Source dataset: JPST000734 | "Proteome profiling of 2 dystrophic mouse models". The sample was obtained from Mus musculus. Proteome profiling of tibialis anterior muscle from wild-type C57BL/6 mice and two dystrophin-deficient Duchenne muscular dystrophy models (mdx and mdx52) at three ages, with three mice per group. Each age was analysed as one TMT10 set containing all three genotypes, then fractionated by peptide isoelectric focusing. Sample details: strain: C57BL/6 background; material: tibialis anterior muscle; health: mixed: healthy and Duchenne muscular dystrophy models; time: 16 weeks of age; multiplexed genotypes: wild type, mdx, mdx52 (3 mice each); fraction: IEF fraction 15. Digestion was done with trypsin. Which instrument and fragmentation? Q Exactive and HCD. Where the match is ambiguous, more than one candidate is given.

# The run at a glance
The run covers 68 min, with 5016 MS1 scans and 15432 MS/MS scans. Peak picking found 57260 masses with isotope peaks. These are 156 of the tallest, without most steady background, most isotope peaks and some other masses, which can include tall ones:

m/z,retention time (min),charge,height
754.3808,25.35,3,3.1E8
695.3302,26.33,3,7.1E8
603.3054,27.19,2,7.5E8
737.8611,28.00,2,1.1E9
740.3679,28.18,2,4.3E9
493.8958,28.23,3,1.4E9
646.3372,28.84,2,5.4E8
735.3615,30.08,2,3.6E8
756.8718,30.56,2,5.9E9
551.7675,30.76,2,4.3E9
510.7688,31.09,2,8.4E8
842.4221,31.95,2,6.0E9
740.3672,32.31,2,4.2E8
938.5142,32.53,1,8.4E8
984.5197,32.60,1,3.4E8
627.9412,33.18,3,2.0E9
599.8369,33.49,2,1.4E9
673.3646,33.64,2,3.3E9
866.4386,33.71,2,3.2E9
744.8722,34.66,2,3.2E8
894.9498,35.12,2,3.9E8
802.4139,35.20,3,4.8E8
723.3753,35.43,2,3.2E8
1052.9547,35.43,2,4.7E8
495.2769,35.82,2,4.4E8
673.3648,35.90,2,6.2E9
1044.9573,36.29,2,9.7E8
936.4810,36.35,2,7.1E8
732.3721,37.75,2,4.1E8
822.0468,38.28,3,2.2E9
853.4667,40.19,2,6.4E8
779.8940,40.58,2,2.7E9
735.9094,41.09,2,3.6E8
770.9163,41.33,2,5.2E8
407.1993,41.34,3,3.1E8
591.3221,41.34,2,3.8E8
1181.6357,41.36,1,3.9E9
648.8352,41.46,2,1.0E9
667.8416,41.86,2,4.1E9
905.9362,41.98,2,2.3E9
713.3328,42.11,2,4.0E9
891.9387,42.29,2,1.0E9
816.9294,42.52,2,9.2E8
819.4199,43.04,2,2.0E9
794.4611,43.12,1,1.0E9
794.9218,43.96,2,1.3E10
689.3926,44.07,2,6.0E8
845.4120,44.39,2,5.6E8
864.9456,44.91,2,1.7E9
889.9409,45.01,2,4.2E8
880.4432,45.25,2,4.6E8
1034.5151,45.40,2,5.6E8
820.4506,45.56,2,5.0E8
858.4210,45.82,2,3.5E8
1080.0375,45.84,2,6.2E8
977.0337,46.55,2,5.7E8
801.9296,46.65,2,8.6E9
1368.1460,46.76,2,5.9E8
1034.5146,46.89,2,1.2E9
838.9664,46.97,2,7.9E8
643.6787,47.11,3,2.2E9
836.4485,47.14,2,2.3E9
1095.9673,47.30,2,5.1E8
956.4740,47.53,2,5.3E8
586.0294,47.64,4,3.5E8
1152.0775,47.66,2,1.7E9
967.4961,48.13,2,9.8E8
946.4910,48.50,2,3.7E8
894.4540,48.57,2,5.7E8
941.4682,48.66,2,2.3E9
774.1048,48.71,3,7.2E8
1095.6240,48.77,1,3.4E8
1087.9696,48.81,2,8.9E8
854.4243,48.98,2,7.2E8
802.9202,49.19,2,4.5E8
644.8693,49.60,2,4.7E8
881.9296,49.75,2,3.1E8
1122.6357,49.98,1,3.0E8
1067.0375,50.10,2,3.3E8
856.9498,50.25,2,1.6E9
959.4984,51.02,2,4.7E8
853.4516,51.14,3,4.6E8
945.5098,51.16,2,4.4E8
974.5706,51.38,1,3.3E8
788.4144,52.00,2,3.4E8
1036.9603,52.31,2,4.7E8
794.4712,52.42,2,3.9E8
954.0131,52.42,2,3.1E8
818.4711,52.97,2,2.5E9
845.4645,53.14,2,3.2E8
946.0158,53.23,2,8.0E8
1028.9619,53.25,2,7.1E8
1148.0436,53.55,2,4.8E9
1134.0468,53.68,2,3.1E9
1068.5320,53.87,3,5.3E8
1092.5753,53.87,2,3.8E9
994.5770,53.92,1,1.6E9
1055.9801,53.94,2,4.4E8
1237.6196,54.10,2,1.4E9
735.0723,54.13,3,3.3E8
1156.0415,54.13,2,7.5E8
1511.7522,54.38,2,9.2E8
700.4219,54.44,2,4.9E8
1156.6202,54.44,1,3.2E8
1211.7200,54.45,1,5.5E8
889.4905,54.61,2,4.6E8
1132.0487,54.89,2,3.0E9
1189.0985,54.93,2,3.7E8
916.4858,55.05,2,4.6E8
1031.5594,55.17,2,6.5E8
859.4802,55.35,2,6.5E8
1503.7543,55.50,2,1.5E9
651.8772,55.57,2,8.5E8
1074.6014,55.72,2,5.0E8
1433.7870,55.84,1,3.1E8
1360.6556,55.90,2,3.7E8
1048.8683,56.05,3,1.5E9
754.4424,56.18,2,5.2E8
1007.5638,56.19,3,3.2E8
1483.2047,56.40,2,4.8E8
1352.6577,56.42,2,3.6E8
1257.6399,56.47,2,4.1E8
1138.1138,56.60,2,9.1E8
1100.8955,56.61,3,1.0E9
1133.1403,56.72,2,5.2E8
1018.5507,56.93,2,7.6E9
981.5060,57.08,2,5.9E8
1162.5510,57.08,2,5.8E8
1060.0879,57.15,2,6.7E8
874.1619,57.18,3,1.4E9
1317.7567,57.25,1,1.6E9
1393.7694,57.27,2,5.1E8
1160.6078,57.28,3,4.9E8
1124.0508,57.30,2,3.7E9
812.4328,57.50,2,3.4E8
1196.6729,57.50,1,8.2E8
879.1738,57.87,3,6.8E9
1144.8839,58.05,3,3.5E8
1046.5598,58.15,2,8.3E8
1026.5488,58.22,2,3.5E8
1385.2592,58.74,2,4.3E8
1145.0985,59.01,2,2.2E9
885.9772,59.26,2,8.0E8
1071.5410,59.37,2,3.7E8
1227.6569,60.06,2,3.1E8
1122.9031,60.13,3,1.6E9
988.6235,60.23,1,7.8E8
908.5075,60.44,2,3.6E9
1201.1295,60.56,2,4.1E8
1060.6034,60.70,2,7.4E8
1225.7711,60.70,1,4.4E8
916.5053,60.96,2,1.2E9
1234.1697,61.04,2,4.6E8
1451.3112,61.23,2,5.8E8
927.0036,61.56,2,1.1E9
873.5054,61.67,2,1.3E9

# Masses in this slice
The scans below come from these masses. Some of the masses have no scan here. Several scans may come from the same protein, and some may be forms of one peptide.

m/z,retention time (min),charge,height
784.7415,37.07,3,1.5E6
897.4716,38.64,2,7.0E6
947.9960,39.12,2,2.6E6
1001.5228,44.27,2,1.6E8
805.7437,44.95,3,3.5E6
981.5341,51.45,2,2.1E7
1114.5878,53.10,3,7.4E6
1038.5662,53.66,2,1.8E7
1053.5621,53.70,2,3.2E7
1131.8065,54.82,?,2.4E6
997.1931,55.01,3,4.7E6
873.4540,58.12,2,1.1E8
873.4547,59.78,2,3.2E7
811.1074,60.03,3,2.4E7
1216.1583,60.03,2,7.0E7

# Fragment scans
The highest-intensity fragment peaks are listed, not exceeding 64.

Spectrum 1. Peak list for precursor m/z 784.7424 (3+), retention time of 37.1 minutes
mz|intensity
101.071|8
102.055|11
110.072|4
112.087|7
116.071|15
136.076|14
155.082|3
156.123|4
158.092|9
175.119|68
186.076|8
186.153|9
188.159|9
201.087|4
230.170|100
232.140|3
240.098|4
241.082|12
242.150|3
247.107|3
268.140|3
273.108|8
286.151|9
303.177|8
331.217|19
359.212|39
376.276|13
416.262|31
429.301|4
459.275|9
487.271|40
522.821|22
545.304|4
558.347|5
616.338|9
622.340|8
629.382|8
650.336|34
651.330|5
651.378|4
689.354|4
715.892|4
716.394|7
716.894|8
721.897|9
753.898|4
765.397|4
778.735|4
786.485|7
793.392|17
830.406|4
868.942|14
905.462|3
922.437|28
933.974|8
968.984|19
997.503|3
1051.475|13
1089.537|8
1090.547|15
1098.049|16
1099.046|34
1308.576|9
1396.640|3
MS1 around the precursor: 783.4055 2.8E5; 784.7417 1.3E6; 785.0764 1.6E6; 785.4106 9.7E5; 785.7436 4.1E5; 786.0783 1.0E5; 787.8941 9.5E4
What it could be:
1. [+229.1629]-EQYE[+14.0157]EEQEAK[+229.1629]AELQR: probable
From: Myosin-4 (Myh4, Q5SX39) (or a close relative)
What each peak is: {"101.071": "imm(Q)", "102.055": "imm(E)", "112.087": "imm(R-NH3)", "136.076": "imm(Y)", "158.092": "y1-NH3", "175.119": "y1", "201.087": "int(EA)", "230.170": "tag ion", "242.150": "int(LQ)", "273.108": "int(E[+14.0157]E)", "286.151": "y2-NH3", "303.177": "y2", "331.217": "a1", "359.212": "b1", "416.262": "y3", "429.301": "int(AK[+229.1629])", "459.275": "a2", "487.271": "b2", "522.821": "y7++", "545.304": "y4", "558.347": "int(EAK[+229.1629])", "616.338": "y5", "622.340": "a3", "629.382": "int(EAK[+229.1629]A)", "650.336": "b3", "651.378": "y9++", "715.892": "y10++", "716.394": "y10++ isotope", "716.894": "y10++ 2nd isotope", "765.397": "a4", "778.735": "precursor-H2O+++", "793.392": "b4", "868.942": "b10++", "922.437": "b5", "968.984": "b12++", "997.503": "y14++", "1051.475": "b6", "1308.576": "b8"}

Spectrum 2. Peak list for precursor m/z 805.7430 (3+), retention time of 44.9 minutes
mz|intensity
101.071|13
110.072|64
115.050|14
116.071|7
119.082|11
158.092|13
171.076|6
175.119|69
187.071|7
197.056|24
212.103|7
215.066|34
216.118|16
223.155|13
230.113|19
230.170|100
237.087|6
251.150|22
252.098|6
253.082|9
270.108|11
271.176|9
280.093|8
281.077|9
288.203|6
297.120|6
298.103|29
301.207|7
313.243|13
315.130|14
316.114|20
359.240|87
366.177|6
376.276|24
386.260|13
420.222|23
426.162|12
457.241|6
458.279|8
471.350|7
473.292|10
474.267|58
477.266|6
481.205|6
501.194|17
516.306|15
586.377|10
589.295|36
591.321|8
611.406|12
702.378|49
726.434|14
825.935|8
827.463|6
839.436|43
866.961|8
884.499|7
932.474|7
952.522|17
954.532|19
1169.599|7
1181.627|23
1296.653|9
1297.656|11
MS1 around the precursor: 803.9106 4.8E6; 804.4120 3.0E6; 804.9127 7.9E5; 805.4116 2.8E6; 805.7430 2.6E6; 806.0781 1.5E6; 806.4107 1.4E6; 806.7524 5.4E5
What it could be:
1. [+229.1629]-NTQGM[+15.9949]LK[+100.0160]DTQLHLDDALR picked at isotope +1: likely
From: Myosin-4 (Myh4, Q5SX39), if the peptide is right
What each peak is: {"101.071": "imm(Q)", "110.072": "imm(H)", "158.092": "y1-NH3", "175.119": "y1", "187.071": "int(DA)", "212.103": "int(TQ-H2O)", "223.155": "int(LH-CO)", "230.113": "int(TQ)", "230.170": "tag ion", "251.150": "int(LH)", "271.176": "y2-NH3", "288.203": "y2", "359.240": "y3", "366.177": "int(HLD)", "420.222": "y7++", "457.241": "y4-NH3", "474.267": "y4", "481.205": "int(HLDD)", "589.295": "y5", "591.321": "y10++", "702.378": "y6", "839.436": "y7", "952.522": "y8", "1169.599": "b8-CH4SO", "1181.627": "y10", "1296.653": "y11", "1297.656": "y11 isotope"}

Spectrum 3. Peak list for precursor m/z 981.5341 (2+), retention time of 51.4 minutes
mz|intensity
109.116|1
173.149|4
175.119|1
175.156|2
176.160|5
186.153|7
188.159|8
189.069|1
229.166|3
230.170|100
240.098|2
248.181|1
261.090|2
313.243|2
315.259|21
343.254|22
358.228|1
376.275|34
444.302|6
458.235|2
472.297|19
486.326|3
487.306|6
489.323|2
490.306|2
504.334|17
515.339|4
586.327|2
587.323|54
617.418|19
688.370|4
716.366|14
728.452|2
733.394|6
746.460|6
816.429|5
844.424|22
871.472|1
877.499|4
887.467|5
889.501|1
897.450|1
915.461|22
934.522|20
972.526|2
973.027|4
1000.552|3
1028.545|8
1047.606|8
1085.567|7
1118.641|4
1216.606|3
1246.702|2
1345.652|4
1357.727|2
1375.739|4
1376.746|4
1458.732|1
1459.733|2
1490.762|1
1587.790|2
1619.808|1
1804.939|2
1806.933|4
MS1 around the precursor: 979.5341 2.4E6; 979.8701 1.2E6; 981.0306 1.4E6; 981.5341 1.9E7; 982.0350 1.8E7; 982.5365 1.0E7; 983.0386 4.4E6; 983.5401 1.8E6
What it could be:
1. [+229.1629]-IEDEQALGMQ[+0.9840]LQK[+229.1629]: confident
From: Myosin-4 (Myh4, Q5SX39) (or a close relative)
What each peak is: {"189.069": "int(GM)", "230.170": "tag ion", "261.090": "int(MQ[+0.9840])", "315.259": "a1", "343.254": "b1", "376.275": "y1", "444.302": "a2", "472.297": "b2", "486.326": "y2-H2O", "487.306": "y2-NH3", "504.334": "y2", "587.323": "b3", "617.418": "y3", "688.370": "y10++", "716.366": "b4", "728.452": "y4-H2O", "746.460": "y4", "816.429": "a5", "844.424": "b5", "877.499": "y5", "887.467": "a6", "897.450": "b6-H2O", "915.461": "b6", "934.522": "y6", "972.526": "precursor-H2O++", "973.027": "precursor-NH3++", "1000.552": "a7", "1028.545": "b7", "1047.606": "y7", "1085.567": "b8", "1118.641": "y8", "1216.606": "b9", "1246.702": "y9", "1345.652": "b10", "1357.727": "y10-H2O", "1375.739": "y10", "1376.746": "y10 isotope", "1458.732": "b11", "1459.733": "b11 isotope", "1490.762": "y11", "1619.808": "y12"}

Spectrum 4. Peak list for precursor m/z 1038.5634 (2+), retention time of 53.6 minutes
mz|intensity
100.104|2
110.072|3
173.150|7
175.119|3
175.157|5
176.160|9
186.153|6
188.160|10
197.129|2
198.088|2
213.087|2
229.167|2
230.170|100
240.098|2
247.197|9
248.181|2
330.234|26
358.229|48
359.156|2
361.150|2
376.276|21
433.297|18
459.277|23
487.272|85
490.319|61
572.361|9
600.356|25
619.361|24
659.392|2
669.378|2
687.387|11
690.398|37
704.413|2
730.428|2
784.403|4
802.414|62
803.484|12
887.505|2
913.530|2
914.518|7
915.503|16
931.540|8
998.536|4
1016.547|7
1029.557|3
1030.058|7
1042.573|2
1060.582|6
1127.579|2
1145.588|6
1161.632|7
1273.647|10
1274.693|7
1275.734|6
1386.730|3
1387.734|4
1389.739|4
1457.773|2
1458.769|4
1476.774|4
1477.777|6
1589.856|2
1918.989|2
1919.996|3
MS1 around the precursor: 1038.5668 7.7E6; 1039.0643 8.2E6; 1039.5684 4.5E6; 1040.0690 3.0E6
What it could be:
1. [+229.1629]-QEISDLTEQIAEGGK[+229.1629]: confident
From: Myosin-4 (Myh4, Q5SX39) (or a close relative)
What each peak is: {"230.170": "tag ion", "330.234": "a1", "358.229": "b1", "359.156": "int(TEQ)", "376.276": "y1", "433.297": "y2", "459.277": "a2", "487.272": "b2", "490.319": "y3", "572.361": "a3", "600.356": "b3", "619.361": "y4", "659.392": "a4", "669.378": "b4-H2O", "687.387": "b4", "690.398": "y5", "784.403": "b5-H2O", "802.414": "b5", "803.484": "y6", "887.505": "a6", "913.530": "y7-H2O", "914.518": "y7-NH3", "915.503": "b6", "931.540": "y7", "998.536": "b7-H2O", "1016.547": "b7", "1029.557": "precursor-H2O++", "1030.058": "precursor-NH3++", "1042.573": "y8-H2O", "1060.582": "y8", "1127.579": "b8-H2O", "1145.588": "b8", "1161.632": "y9", "1273.647": "b9", "1386.730": "b10", "1387.734": "b10 isotope", "1389.739": "y11", "1457.773": "b11", "1458.769": "y12-H2O", "1476.774": "y12", "1477.777": "y12 isotope", "1589.856": "y13"}

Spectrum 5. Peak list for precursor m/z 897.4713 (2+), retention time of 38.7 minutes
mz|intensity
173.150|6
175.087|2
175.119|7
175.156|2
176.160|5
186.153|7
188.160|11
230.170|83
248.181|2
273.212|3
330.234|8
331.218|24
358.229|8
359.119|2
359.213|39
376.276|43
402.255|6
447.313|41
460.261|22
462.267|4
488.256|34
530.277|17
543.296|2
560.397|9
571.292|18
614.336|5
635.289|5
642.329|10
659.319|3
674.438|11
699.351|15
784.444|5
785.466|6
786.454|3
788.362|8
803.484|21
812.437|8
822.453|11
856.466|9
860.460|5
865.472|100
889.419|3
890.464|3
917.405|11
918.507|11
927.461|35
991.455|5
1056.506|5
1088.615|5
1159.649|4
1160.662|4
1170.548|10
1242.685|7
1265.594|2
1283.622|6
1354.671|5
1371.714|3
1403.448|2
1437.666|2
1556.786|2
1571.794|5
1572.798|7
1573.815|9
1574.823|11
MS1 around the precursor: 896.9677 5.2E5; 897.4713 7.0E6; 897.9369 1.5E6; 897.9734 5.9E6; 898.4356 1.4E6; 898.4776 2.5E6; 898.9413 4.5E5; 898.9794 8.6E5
What it could be:
1. [+229.1629]-EEM[+15.9949]AGLDENIAK[+229.1629]: confident
From: Myosin-4 (Myh4, Q5SX39) (or a close relative)
What each peak is: {"230.170": "tag ion", "331.218": "a1", "359.119": "int(DEN)", "359.213": "b1", "376.276": "y1", "447.313": "y2", "460.261": "a2", "488.256": "b2", "560.397": "y3", "571.292": "b3-CH4SO", "635.289": "b3", "642.329": "b4-CH4SO", "674.438": "y4", "699.351": "b5-CH4SO", "785.466": "y5-H2O", "786.454": "y5-NH3", "803.484": "y5", "812.437": "b6-CH4SO", "865.472": "precursor-CH4SO++", "918.507": "y6", "927.461": "b7-CH4SO", "991.455": "b7", "1056.506": "b8-CH4SO", "1088.615": "y8", "1159.649": "y9", "1160.662": "y9 isotope", "1170.548": "b9-CH4SO", "1242.685": "y10-CH4SO", "1354.671": "b11-CH4SO"}

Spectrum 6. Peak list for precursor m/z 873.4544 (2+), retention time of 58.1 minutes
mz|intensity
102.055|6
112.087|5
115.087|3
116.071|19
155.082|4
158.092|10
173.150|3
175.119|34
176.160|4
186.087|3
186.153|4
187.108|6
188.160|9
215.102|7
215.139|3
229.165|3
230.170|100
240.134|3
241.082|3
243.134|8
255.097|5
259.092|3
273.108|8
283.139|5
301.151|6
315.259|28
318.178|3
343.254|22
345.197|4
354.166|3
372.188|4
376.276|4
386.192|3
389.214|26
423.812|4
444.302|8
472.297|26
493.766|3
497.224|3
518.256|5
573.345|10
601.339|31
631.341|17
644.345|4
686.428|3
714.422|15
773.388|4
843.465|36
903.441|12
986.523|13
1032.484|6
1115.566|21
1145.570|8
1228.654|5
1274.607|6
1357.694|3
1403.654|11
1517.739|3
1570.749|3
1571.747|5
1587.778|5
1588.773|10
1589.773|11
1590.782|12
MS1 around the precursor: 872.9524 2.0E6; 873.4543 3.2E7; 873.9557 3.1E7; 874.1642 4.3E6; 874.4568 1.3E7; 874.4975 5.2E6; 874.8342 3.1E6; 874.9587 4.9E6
What it could be:
1. [+229.1629]-IEELEE[+14.0157]EIEAE[+14.0157]R: possible
2. [+229.1629]-IEELEE[+14.0157]ELEAE[+14.0157]R: possible
These differ only by I and L, which have the same mass.
From: Myosin-4 (Myh4, Q5SX39) (or a close relative)
What each peak is for the leading candidate: {"102.055": "imm(E)", "112.087": "imm(R-NH3)", "158.092": "y1-NH3", "175.119": "y1", "187.108": "int(AE[+14.0157]-CO)", "215.102": "int(AE[+14.0157])", "215.139": "int(EL-CO)", "230.170": "tag ion", "241.082": "int(EE-H2O)", "243.134": "int(EL)", "255.097": "int(EE[+14.0157]-H2O)", "259.092": "int(EE)", "273.108": "int(EE[+14.0157])", "301.151": "y2-NH3", "315.259": "a1", "318.178": "y2", "343.254": "b1", "372.188": "y3-NH3", "386.192": "int(LEE[+14.0157])", "389.214": "y3", "444.302": "a2", "472.297": "b2", "518.256": "y4", "573.345": "a3", "601.339": "b3", "631.341": "y5", "686.428": "a4", "714.422": "b4", "843.465": "b5", "903.441": "y7", "986.523": "b6", "1032.484": "y8", "1115.566": "b7", "1145.570": "y9", "1228.654": "b8", "1274.607": "y10", "1357.694": "b9", "1403.654": "y11"}

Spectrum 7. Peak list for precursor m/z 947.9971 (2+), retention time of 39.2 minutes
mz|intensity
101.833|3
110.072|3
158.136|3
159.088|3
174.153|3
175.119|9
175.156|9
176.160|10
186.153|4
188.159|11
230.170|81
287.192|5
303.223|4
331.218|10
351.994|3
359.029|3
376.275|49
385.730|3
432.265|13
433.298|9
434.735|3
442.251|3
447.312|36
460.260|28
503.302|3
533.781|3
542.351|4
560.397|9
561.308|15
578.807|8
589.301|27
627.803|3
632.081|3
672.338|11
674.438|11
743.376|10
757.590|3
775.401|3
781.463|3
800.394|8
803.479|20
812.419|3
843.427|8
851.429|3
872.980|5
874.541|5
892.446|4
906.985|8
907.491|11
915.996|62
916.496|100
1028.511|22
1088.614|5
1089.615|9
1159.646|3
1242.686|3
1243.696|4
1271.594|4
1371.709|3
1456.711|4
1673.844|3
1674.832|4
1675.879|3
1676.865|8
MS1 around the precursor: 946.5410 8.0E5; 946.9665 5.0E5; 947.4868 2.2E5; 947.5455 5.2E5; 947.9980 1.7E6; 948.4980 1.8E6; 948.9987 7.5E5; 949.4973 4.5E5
Compared with scan 5, this peptide measures about 101.05 Da heavier. Recurring here: that scan's y1, y2, y3, y4, y5, y8 and y9. Shifted by that mass: scan 5's b1 to 460.260 (b2 here), b2 to 589.301 (b3 here).
What it could be:
1. [+229.1629]-TEEM[+15.9949]AGLDENIAK[+229.1629]: confident
From: Myosin-4 (Myh4, Q5SX39) (or a close relative)
What each peak is: {"230.170": "tag ion", "303.223": "a1", "331.218": "b1", "376.275": "y1", "432.265": "a2", "442.251": "b2-H2O", "447.312": "y2", "460.260": "b2", "560.397": "y3", "561.308": "a3", "589.301": "b3", "672.338": "b4-CH4SO", "674.438": "y4", "743.376": "b5-CH4SO", "800.394": "b6-CH4SO", "803.479": "y5", "915.996": "precursor-CH4SO++", "916.496": "precursor-CH4SO++ isotope", "1028.511": "b8-CH4SO", "1088.614": "y8", "1159.646": "y9", "1242.686": "y10-CH4SO", "1243.696": "y10-CH4SO isotope", "1271.594": "b10-CH4SO"}

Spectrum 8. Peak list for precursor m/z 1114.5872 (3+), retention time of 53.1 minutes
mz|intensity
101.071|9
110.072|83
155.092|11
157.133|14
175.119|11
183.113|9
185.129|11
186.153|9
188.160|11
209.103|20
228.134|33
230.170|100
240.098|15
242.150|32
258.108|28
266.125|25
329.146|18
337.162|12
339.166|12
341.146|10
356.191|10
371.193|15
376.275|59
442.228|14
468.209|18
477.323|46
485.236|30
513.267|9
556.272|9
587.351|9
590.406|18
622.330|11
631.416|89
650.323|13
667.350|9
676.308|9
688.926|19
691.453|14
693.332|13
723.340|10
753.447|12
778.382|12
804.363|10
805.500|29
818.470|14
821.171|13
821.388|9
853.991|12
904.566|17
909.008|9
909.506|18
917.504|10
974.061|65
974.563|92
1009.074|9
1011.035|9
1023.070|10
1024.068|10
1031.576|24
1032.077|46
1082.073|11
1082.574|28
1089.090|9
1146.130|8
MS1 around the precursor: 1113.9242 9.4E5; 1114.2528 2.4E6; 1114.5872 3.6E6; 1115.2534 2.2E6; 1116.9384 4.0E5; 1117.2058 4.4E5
What it could be:
1. [+229.1629]-QEAHQQTLDDLQAEEDK[+229.1629]VNTLTK[+229.1629]: probable
From: Myosin-4 (Myh4, Q5SX39) (or a close relative)
What each peak is: {"101.071": "imm(Q)", "110.072": "imm(H)", "230.170": "tag ion", "329.146": "int(QAE)", "337.162": "int(AHQ)", "376.275": "y1", "442.228": "int(LQAE)", "477.323": "y2", "590.406": "y3", "631.416": "y7++", "688.926": "y8++", "691.453": "y4", "753.447": "y9++", "805.500": "y5", "904.566": "y6", "909.008": "y12-NH3++", "909.506": "y12-NH3++ isotope", "974.061": "y13++", "974.563": "y13++ isotope", "1023.070": "y14-NH3++", "1031.576": "y14++", "1032.077": "y14++ isotope", "1089.090": "y15++"}

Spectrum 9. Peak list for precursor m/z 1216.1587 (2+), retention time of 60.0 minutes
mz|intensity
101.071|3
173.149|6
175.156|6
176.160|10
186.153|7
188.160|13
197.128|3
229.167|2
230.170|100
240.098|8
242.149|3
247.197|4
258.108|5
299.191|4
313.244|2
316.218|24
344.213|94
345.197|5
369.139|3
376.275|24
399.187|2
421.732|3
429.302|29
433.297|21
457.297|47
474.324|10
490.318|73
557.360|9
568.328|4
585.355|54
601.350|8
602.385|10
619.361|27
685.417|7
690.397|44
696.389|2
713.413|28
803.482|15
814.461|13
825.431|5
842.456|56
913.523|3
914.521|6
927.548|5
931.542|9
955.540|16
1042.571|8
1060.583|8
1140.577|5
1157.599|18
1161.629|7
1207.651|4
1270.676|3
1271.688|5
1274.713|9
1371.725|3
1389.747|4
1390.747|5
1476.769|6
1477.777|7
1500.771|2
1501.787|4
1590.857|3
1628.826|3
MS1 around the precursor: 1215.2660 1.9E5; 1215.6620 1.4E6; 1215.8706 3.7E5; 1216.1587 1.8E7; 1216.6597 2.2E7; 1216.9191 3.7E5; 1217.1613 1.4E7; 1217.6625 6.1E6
Relative to scan 4, the neutral mass is about 355.19 Da heavier. Recurring here: that scan's y4, y5, y6, y7, y8, y9, y11 and y12. Moved by the same mass: scan 4's b1 to 713.413 (b4 here), b2 to 842.456 (b5 here), b3 to 955.540 (b6 here), b4 to 1042.571 (b7 here), b5 to 1157.599 (b8 here).
What it could be:
1. [+229.1629]-NLQQEISDLTEQIAEGGK[+229.1629]: confident
From: Myosin-4 (Myh4, Q5SX39) (or a close relative)
What each peak is: {"101.071": "imm(Q)", "230.170": "tag ion", "240.098": "int(QE-H2O)", "242.149": "int(LQ)", "258.108": "int(QE)", "316.218": "a1", "344.213": "b1", "376.275": "y1", "429.302": "a2", "433.297": "y2", "457.297": "b2", "490.318": "y3", "557.360": "a3", "568.328": "b3-NH3", "585.355": "b3", "601.350": "y4-H2O", "619.361": "y4", "685.417": "a4", "690.397": "y5", "696.389": "b4-NH3", "713.413": "b4", "803.482": "y6", "814.461": "a5", "825.431": "b5-NH3", "842.456": "b5", "913.523": "y7-H2O", "914.521": "y7-NH3", "927.548": "a6", "931.542": "y7", "955.540": "b6", "1042.571": "b7", "1060.583": "y8", "1140.577": "b8-NH3", "1157.599": "b8", "1161.629": "y9", "1207.651": "precursor-NH3++", "1270.676": "b9", "1271.688": "b9 isotope", "1274.713": "y10", "1371.725": "b10", "1389.747": "y11", "1390.747": "y11 isotope", "1476.769": "y12", "1477.777": "y12 isotope", "1500.771": "b11", "1501.787": "b11 isotope", "1628.826": "b12"}

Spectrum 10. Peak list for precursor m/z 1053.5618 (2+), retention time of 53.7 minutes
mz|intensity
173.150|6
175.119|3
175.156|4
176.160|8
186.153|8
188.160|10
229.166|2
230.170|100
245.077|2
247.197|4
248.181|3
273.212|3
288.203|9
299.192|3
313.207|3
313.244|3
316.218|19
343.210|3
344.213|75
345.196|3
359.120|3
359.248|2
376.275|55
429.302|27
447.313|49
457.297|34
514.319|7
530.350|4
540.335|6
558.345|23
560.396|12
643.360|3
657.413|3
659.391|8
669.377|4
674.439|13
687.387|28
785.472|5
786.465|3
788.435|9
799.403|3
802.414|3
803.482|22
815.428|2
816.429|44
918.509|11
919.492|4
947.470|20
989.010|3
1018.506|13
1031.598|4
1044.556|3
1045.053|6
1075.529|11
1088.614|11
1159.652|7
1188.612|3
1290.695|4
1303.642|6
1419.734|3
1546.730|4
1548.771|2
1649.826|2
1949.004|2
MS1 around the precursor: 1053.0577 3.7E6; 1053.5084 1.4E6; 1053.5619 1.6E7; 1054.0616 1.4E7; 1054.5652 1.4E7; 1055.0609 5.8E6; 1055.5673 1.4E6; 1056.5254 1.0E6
Against scan 7, the neutral mass is about 211.13 Da heavier. Shared peaks include that scan's y1, y2, y3, y4, y5, y8 and y9.
What it could be:
1. [+229.1629]-NLTEEMAGLDENIAK[+229.1629]: confident
From: Myosin-4 (Myh4, Q5SX39) (or a close relative)
What each peak is: {"230.170": "tag ion", "245.077": "int(DE)", "316.218": "a1", "344.213": "b1", "359.120": "int(DEN)", "359.248": "y1-NH3", "376.275": "y1", "429.302": "a2", "447.313": "y2", "457.297": "b2", "530.350": "a3", "540.335": "b3-H2O", "558.345": "b3", "560.396": "y3", "657.413": "y4-NH3", "659.391": "a4", "669.377": "b4-H2O", "674.439": "y4", "687.387": "b4", "785.472": "y5-H2O", "788.435": "a5", "799.403": "b5-NH3", "803.482": "y5", "816.429": "b5", "918.509": "y6", "947.470": "b6", "1018.506": "b7", "1031.598": "y7", "1044.556": "precursor-H2O++", "1045.053": "precursor-NH3++", "1075.529": "b8", "1088.614": "y8", "1159.652": "y9", "1188.612": "b9", "1290.695": "y10", "1303.642": "b10", "1419.734": "y11", "1546.730": "b12", "1548.771": "y12", "1649.826": "y13"}

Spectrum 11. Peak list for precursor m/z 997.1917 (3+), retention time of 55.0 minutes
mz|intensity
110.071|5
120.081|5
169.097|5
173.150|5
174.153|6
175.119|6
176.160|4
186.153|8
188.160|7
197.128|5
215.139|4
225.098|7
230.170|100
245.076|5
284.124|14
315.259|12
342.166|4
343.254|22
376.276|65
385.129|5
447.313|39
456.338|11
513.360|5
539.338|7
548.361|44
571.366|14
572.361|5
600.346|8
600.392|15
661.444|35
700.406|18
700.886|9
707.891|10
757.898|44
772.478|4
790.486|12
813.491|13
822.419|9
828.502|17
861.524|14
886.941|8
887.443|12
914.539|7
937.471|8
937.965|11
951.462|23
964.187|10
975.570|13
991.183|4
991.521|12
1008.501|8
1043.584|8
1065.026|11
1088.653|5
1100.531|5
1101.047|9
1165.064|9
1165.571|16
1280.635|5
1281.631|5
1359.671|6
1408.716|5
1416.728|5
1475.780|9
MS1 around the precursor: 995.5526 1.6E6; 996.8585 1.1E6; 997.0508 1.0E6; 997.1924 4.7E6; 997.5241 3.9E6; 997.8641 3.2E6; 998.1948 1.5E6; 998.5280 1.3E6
What it could be:
1. [+229.1629]-IK[+100.0160]ELTERAEDEEEINAELTAK[+229.1629]: probable
From: Myosin-4 (Myh4, Q5SX39)
What each peak is: {"197.128": "int(LT-H2O)", "215.139": "int(LT)", "230.170": "tag ion", "245.076": "int(ED)", "315.259": "a1", "343.254": "b1", "376.276": "y1", "447.313": "y2", "548.361": "y3", "571.366": "b2", "600.346": "b7++", "661.444": "y4", "700.406": "b3", "757.898": "b10++", "772.478": "y5-H2O", "790.486": "y5", "813.491": "b4", "822.419": "b11++", "861.524": "y6", "886.941": "b12++", "887.443": "b12++ isotope", "914.539": "b5", "951.462": "b13++", "975.570": "y7", "991.183": "precursor-H2O+++", "991.521": "precursor-NH3+++", "1043.584": "b6", "1065.026": "b15++", "1088.653": "y8", "1165.064": "b17++", "1165.571": "b17++ isotope", "1475.780": "y11"}

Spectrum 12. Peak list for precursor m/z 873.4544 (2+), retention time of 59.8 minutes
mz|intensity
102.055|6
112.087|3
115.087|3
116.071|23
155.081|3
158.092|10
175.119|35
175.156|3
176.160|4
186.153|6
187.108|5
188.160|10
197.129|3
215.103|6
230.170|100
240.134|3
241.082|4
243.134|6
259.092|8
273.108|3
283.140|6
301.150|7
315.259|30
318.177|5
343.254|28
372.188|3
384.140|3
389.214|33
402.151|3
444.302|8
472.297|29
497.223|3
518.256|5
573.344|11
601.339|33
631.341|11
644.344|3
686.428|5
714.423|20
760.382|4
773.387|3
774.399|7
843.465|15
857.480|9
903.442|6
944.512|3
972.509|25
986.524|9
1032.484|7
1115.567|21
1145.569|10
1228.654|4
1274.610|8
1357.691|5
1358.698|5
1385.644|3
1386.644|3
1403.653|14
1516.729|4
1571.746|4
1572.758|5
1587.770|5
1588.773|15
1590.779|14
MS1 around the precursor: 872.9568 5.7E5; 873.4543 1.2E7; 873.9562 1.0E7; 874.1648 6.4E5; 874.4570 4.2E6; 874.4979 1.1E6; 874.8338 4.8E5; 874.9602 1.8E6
What it could be:
1. [+229.1629]-IEELEEE[+14.0157]IEAE[+14.0157]R: unlikely
2. [+229.1629]-IEELEEE[+14.0157]LEAE[+14.0157]R: unlikely
3. [+229.1629]-IEELEE[+14.0157]EIEAE[+14.0157]R: unlikely
From: Myosin-4 (Myh4, Q5SX39) (or a close relative)
What each peak is for the leading candidate: {"102.055": "imm(E)", "112.087": "imm(R-NH3)", "158.092": "y1-NH3", "175.119": "y1", "187.108": "int(AE[+14.0157]-CO)", "215.103": "int(AE[+14.0157])", "230.170": "tag ion", "241.082": "int(EE-H2O)", "243.134": "int(EL)", "259.092": "int(EE)", "273.108": "int(EE[+14.0157])", "301.150": "y2-NH3", "315.259": "a1", "318.177": "y2", "343.254": "b1", "372.188": "y3-NH3", "384.140": "int(EEE[+14.0157]-H2O)", "389.214": "y3", "402.151": "int(EEE[+14.0157])", "444.302": "a2", "472.297": "b2", "518.256": "y4", "573.344": "a3", "601.339": "b3", "631.341": "y5", "686.428": "a4", "714.423": "b4", "774.399": "y6", "843.465": "b5", "903.442": "y7", "944.512": "a6", "972.509": "b6", "1032.484": "y8", "1115.567": "b7", "1145.569": "y9", "1228.654": "b8", "1274.610": "y10", "1357.691": "b9", "1358.698": "b9 isotope", "1385.644": "y11-H2O", "1386.644": "y11-H2O isotope", "1403.653": "y11"}

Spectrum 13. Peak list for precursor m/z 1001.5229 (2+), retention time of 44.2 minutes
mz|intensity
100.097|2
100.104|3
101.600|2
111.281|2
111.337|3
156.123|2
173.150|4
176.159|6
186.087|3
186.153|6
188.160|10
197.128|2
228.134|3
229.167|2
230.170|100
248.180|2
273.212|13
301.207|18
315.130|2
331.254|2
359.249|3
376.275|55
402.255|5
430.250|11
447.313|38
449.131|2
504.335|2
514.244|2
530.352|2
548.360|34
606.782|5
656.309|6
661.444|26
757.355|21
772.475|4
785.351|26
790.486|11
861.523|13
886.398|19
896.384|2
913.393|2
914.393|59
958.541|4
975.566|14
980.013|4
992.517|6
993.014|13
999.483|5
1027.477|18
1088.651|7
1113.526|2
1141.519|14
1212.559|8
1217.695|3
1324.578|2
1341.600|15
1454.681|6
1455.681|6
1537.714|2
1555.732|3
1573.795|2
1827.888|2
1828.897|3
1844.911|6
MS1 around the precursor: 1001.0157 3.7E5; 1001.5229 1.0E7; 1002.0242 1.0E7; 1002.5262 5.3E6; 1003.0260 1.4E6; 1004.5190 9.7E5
Compared with scan 11, the neutral mass is about 987.52 Da lighter. The peaks in common include scan 11's y1, y2, y3, y4, y5, y6, y7 and y8.
What it could be:
1. [+229.1629]-AED[-18.0106]EEEINAELTAK[+229.1629]: likely
2. [+229.1629]-AEDE[-18.0106]EEINAELTAK[+229.1629]: unlikely
Positional isomers that this scan does not fully resolve.
From: Myosin-4 (Myh4, Q5SX39) (or a close relative)
What each peak is for the leading candidate: {"186.087": "int(NA)", "228.134": "int(IN)", "230.170": "tag ion", "273.212": "a1", "301.207": "b1", "315.130": "int(NAE)", "359.249": "y1-NH3", "376.275": "y1", "402.255": "a2", "430.250": "b2", "447.313": "y2", "530.352": "y3-H2O", "548.360": "y3", "656.309": "b4", "661.444": "y4", "757.355": "a5", "772.475": "y5-H2O", "785.351": "b5", "790.486": "y5", "861.523": "y6", "886.398": "a6", "896.384": "b6-H2O", "914.393": "b6", "958.541": "y7-NH3", "975.566": "y7", "992.517": "precursor-H2O++", "993.014": "precursor-NH3++", "999.483": "a7", "1027.477": "b7", "1088.651": "y8", "1113.526": "a8", "1141.519": "b8", "1212.559": "b9", "1217.695": "y9", "1324.578": "b10-NH3", "1341.600": "b10", "1454.681": "b11", "1455.681": "b11 isotope", "1537.714": "b12-H2O", "1555.732": "b12"}

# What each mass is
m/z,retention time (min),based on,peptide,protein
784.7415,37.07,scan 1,[+229.1629]-EQYE[+14.0157]EEQEAK[+229.1629]AELQR,Myh4 (or a close relative)
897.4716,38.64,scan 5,[+229.1629]-EEM[+15.9949]AGLDENIAK[+229.1629],Myh4 (or a close relative)
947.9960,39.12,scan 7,[+229.1629]-TEEM[+15.9949]AGLDENIAK[+229.1629],Myh4 (or a close relative)
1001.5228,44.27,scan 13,[+229.1629]-AED[-18.0106]EEEINAELTAK[+229.1629] (site uncertain),Myh4 (or a close relative)
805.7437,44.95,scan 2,[+229.1629]-NTQGM[+15.9949]LK[+100.0160]DTQLHLDDALR picked at isotope +1 (uncertain),"Myh4, if the peptide is right"
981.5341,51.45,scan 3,[+229.1629]-IEDEQALGMQ[+0.9840]LQK[+229.1629],Myh4 (or a close relative)
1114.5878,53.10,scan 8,[+229.1629]-QEAHQQTLDDLQAEEDK[+229.1629]VNTLTK[+229.1629],Myh4 (or a close relative)
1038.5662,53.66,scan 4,[+229.1629]-QEISDLTEQIAEGGK[+229.1629],Myh4 (or a close relative)
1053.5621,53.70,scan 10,[+229.1629]-NLTEEMAGLDENIAK[+229.1629],Myh4 (or a close relative)
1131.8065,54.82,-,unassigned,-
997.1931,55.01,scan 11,[+229.1629]-IK[+100.0160]ELTERAEDEEEINAELTAK[+229.1629],Myh4
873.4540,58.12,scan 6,[+229.1629]-IEELEE[+14.0157]EIEAE[+14.0157]R (I or L uncertain),Myh4 (or a close relative)
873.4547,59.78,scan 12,[+229.1629]-IEELEEE[+14.0157]IEAE[+14.0157]R (site uncertain),Myh4 (or a close relative)
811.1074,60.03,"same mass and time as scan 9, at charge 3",[+229.1629]-NLQQEISDLTEQIAEGGK[+229.1629],Myh4 (or a close relative)
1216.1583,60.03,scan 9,[+229.1629]-NLQQEISDLTEQIAEGGK[+229.1629],Myh4 (or a close relative)

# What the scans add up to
- Scans 1, 3, 4, 5, 6, 7, 8, 9, 10, 11, 12 and 13: 11 peptides of Myosin-4 (Myh4, Q5SX39). These scans cover residues 923-943, 981-995, 1004-1026, 1098-1110, 1119-1130, 1349-1363 and 1508-1525 of its 1939 residues. 10 of the peptides could also come from a close relative. Scan 2 may belong here too.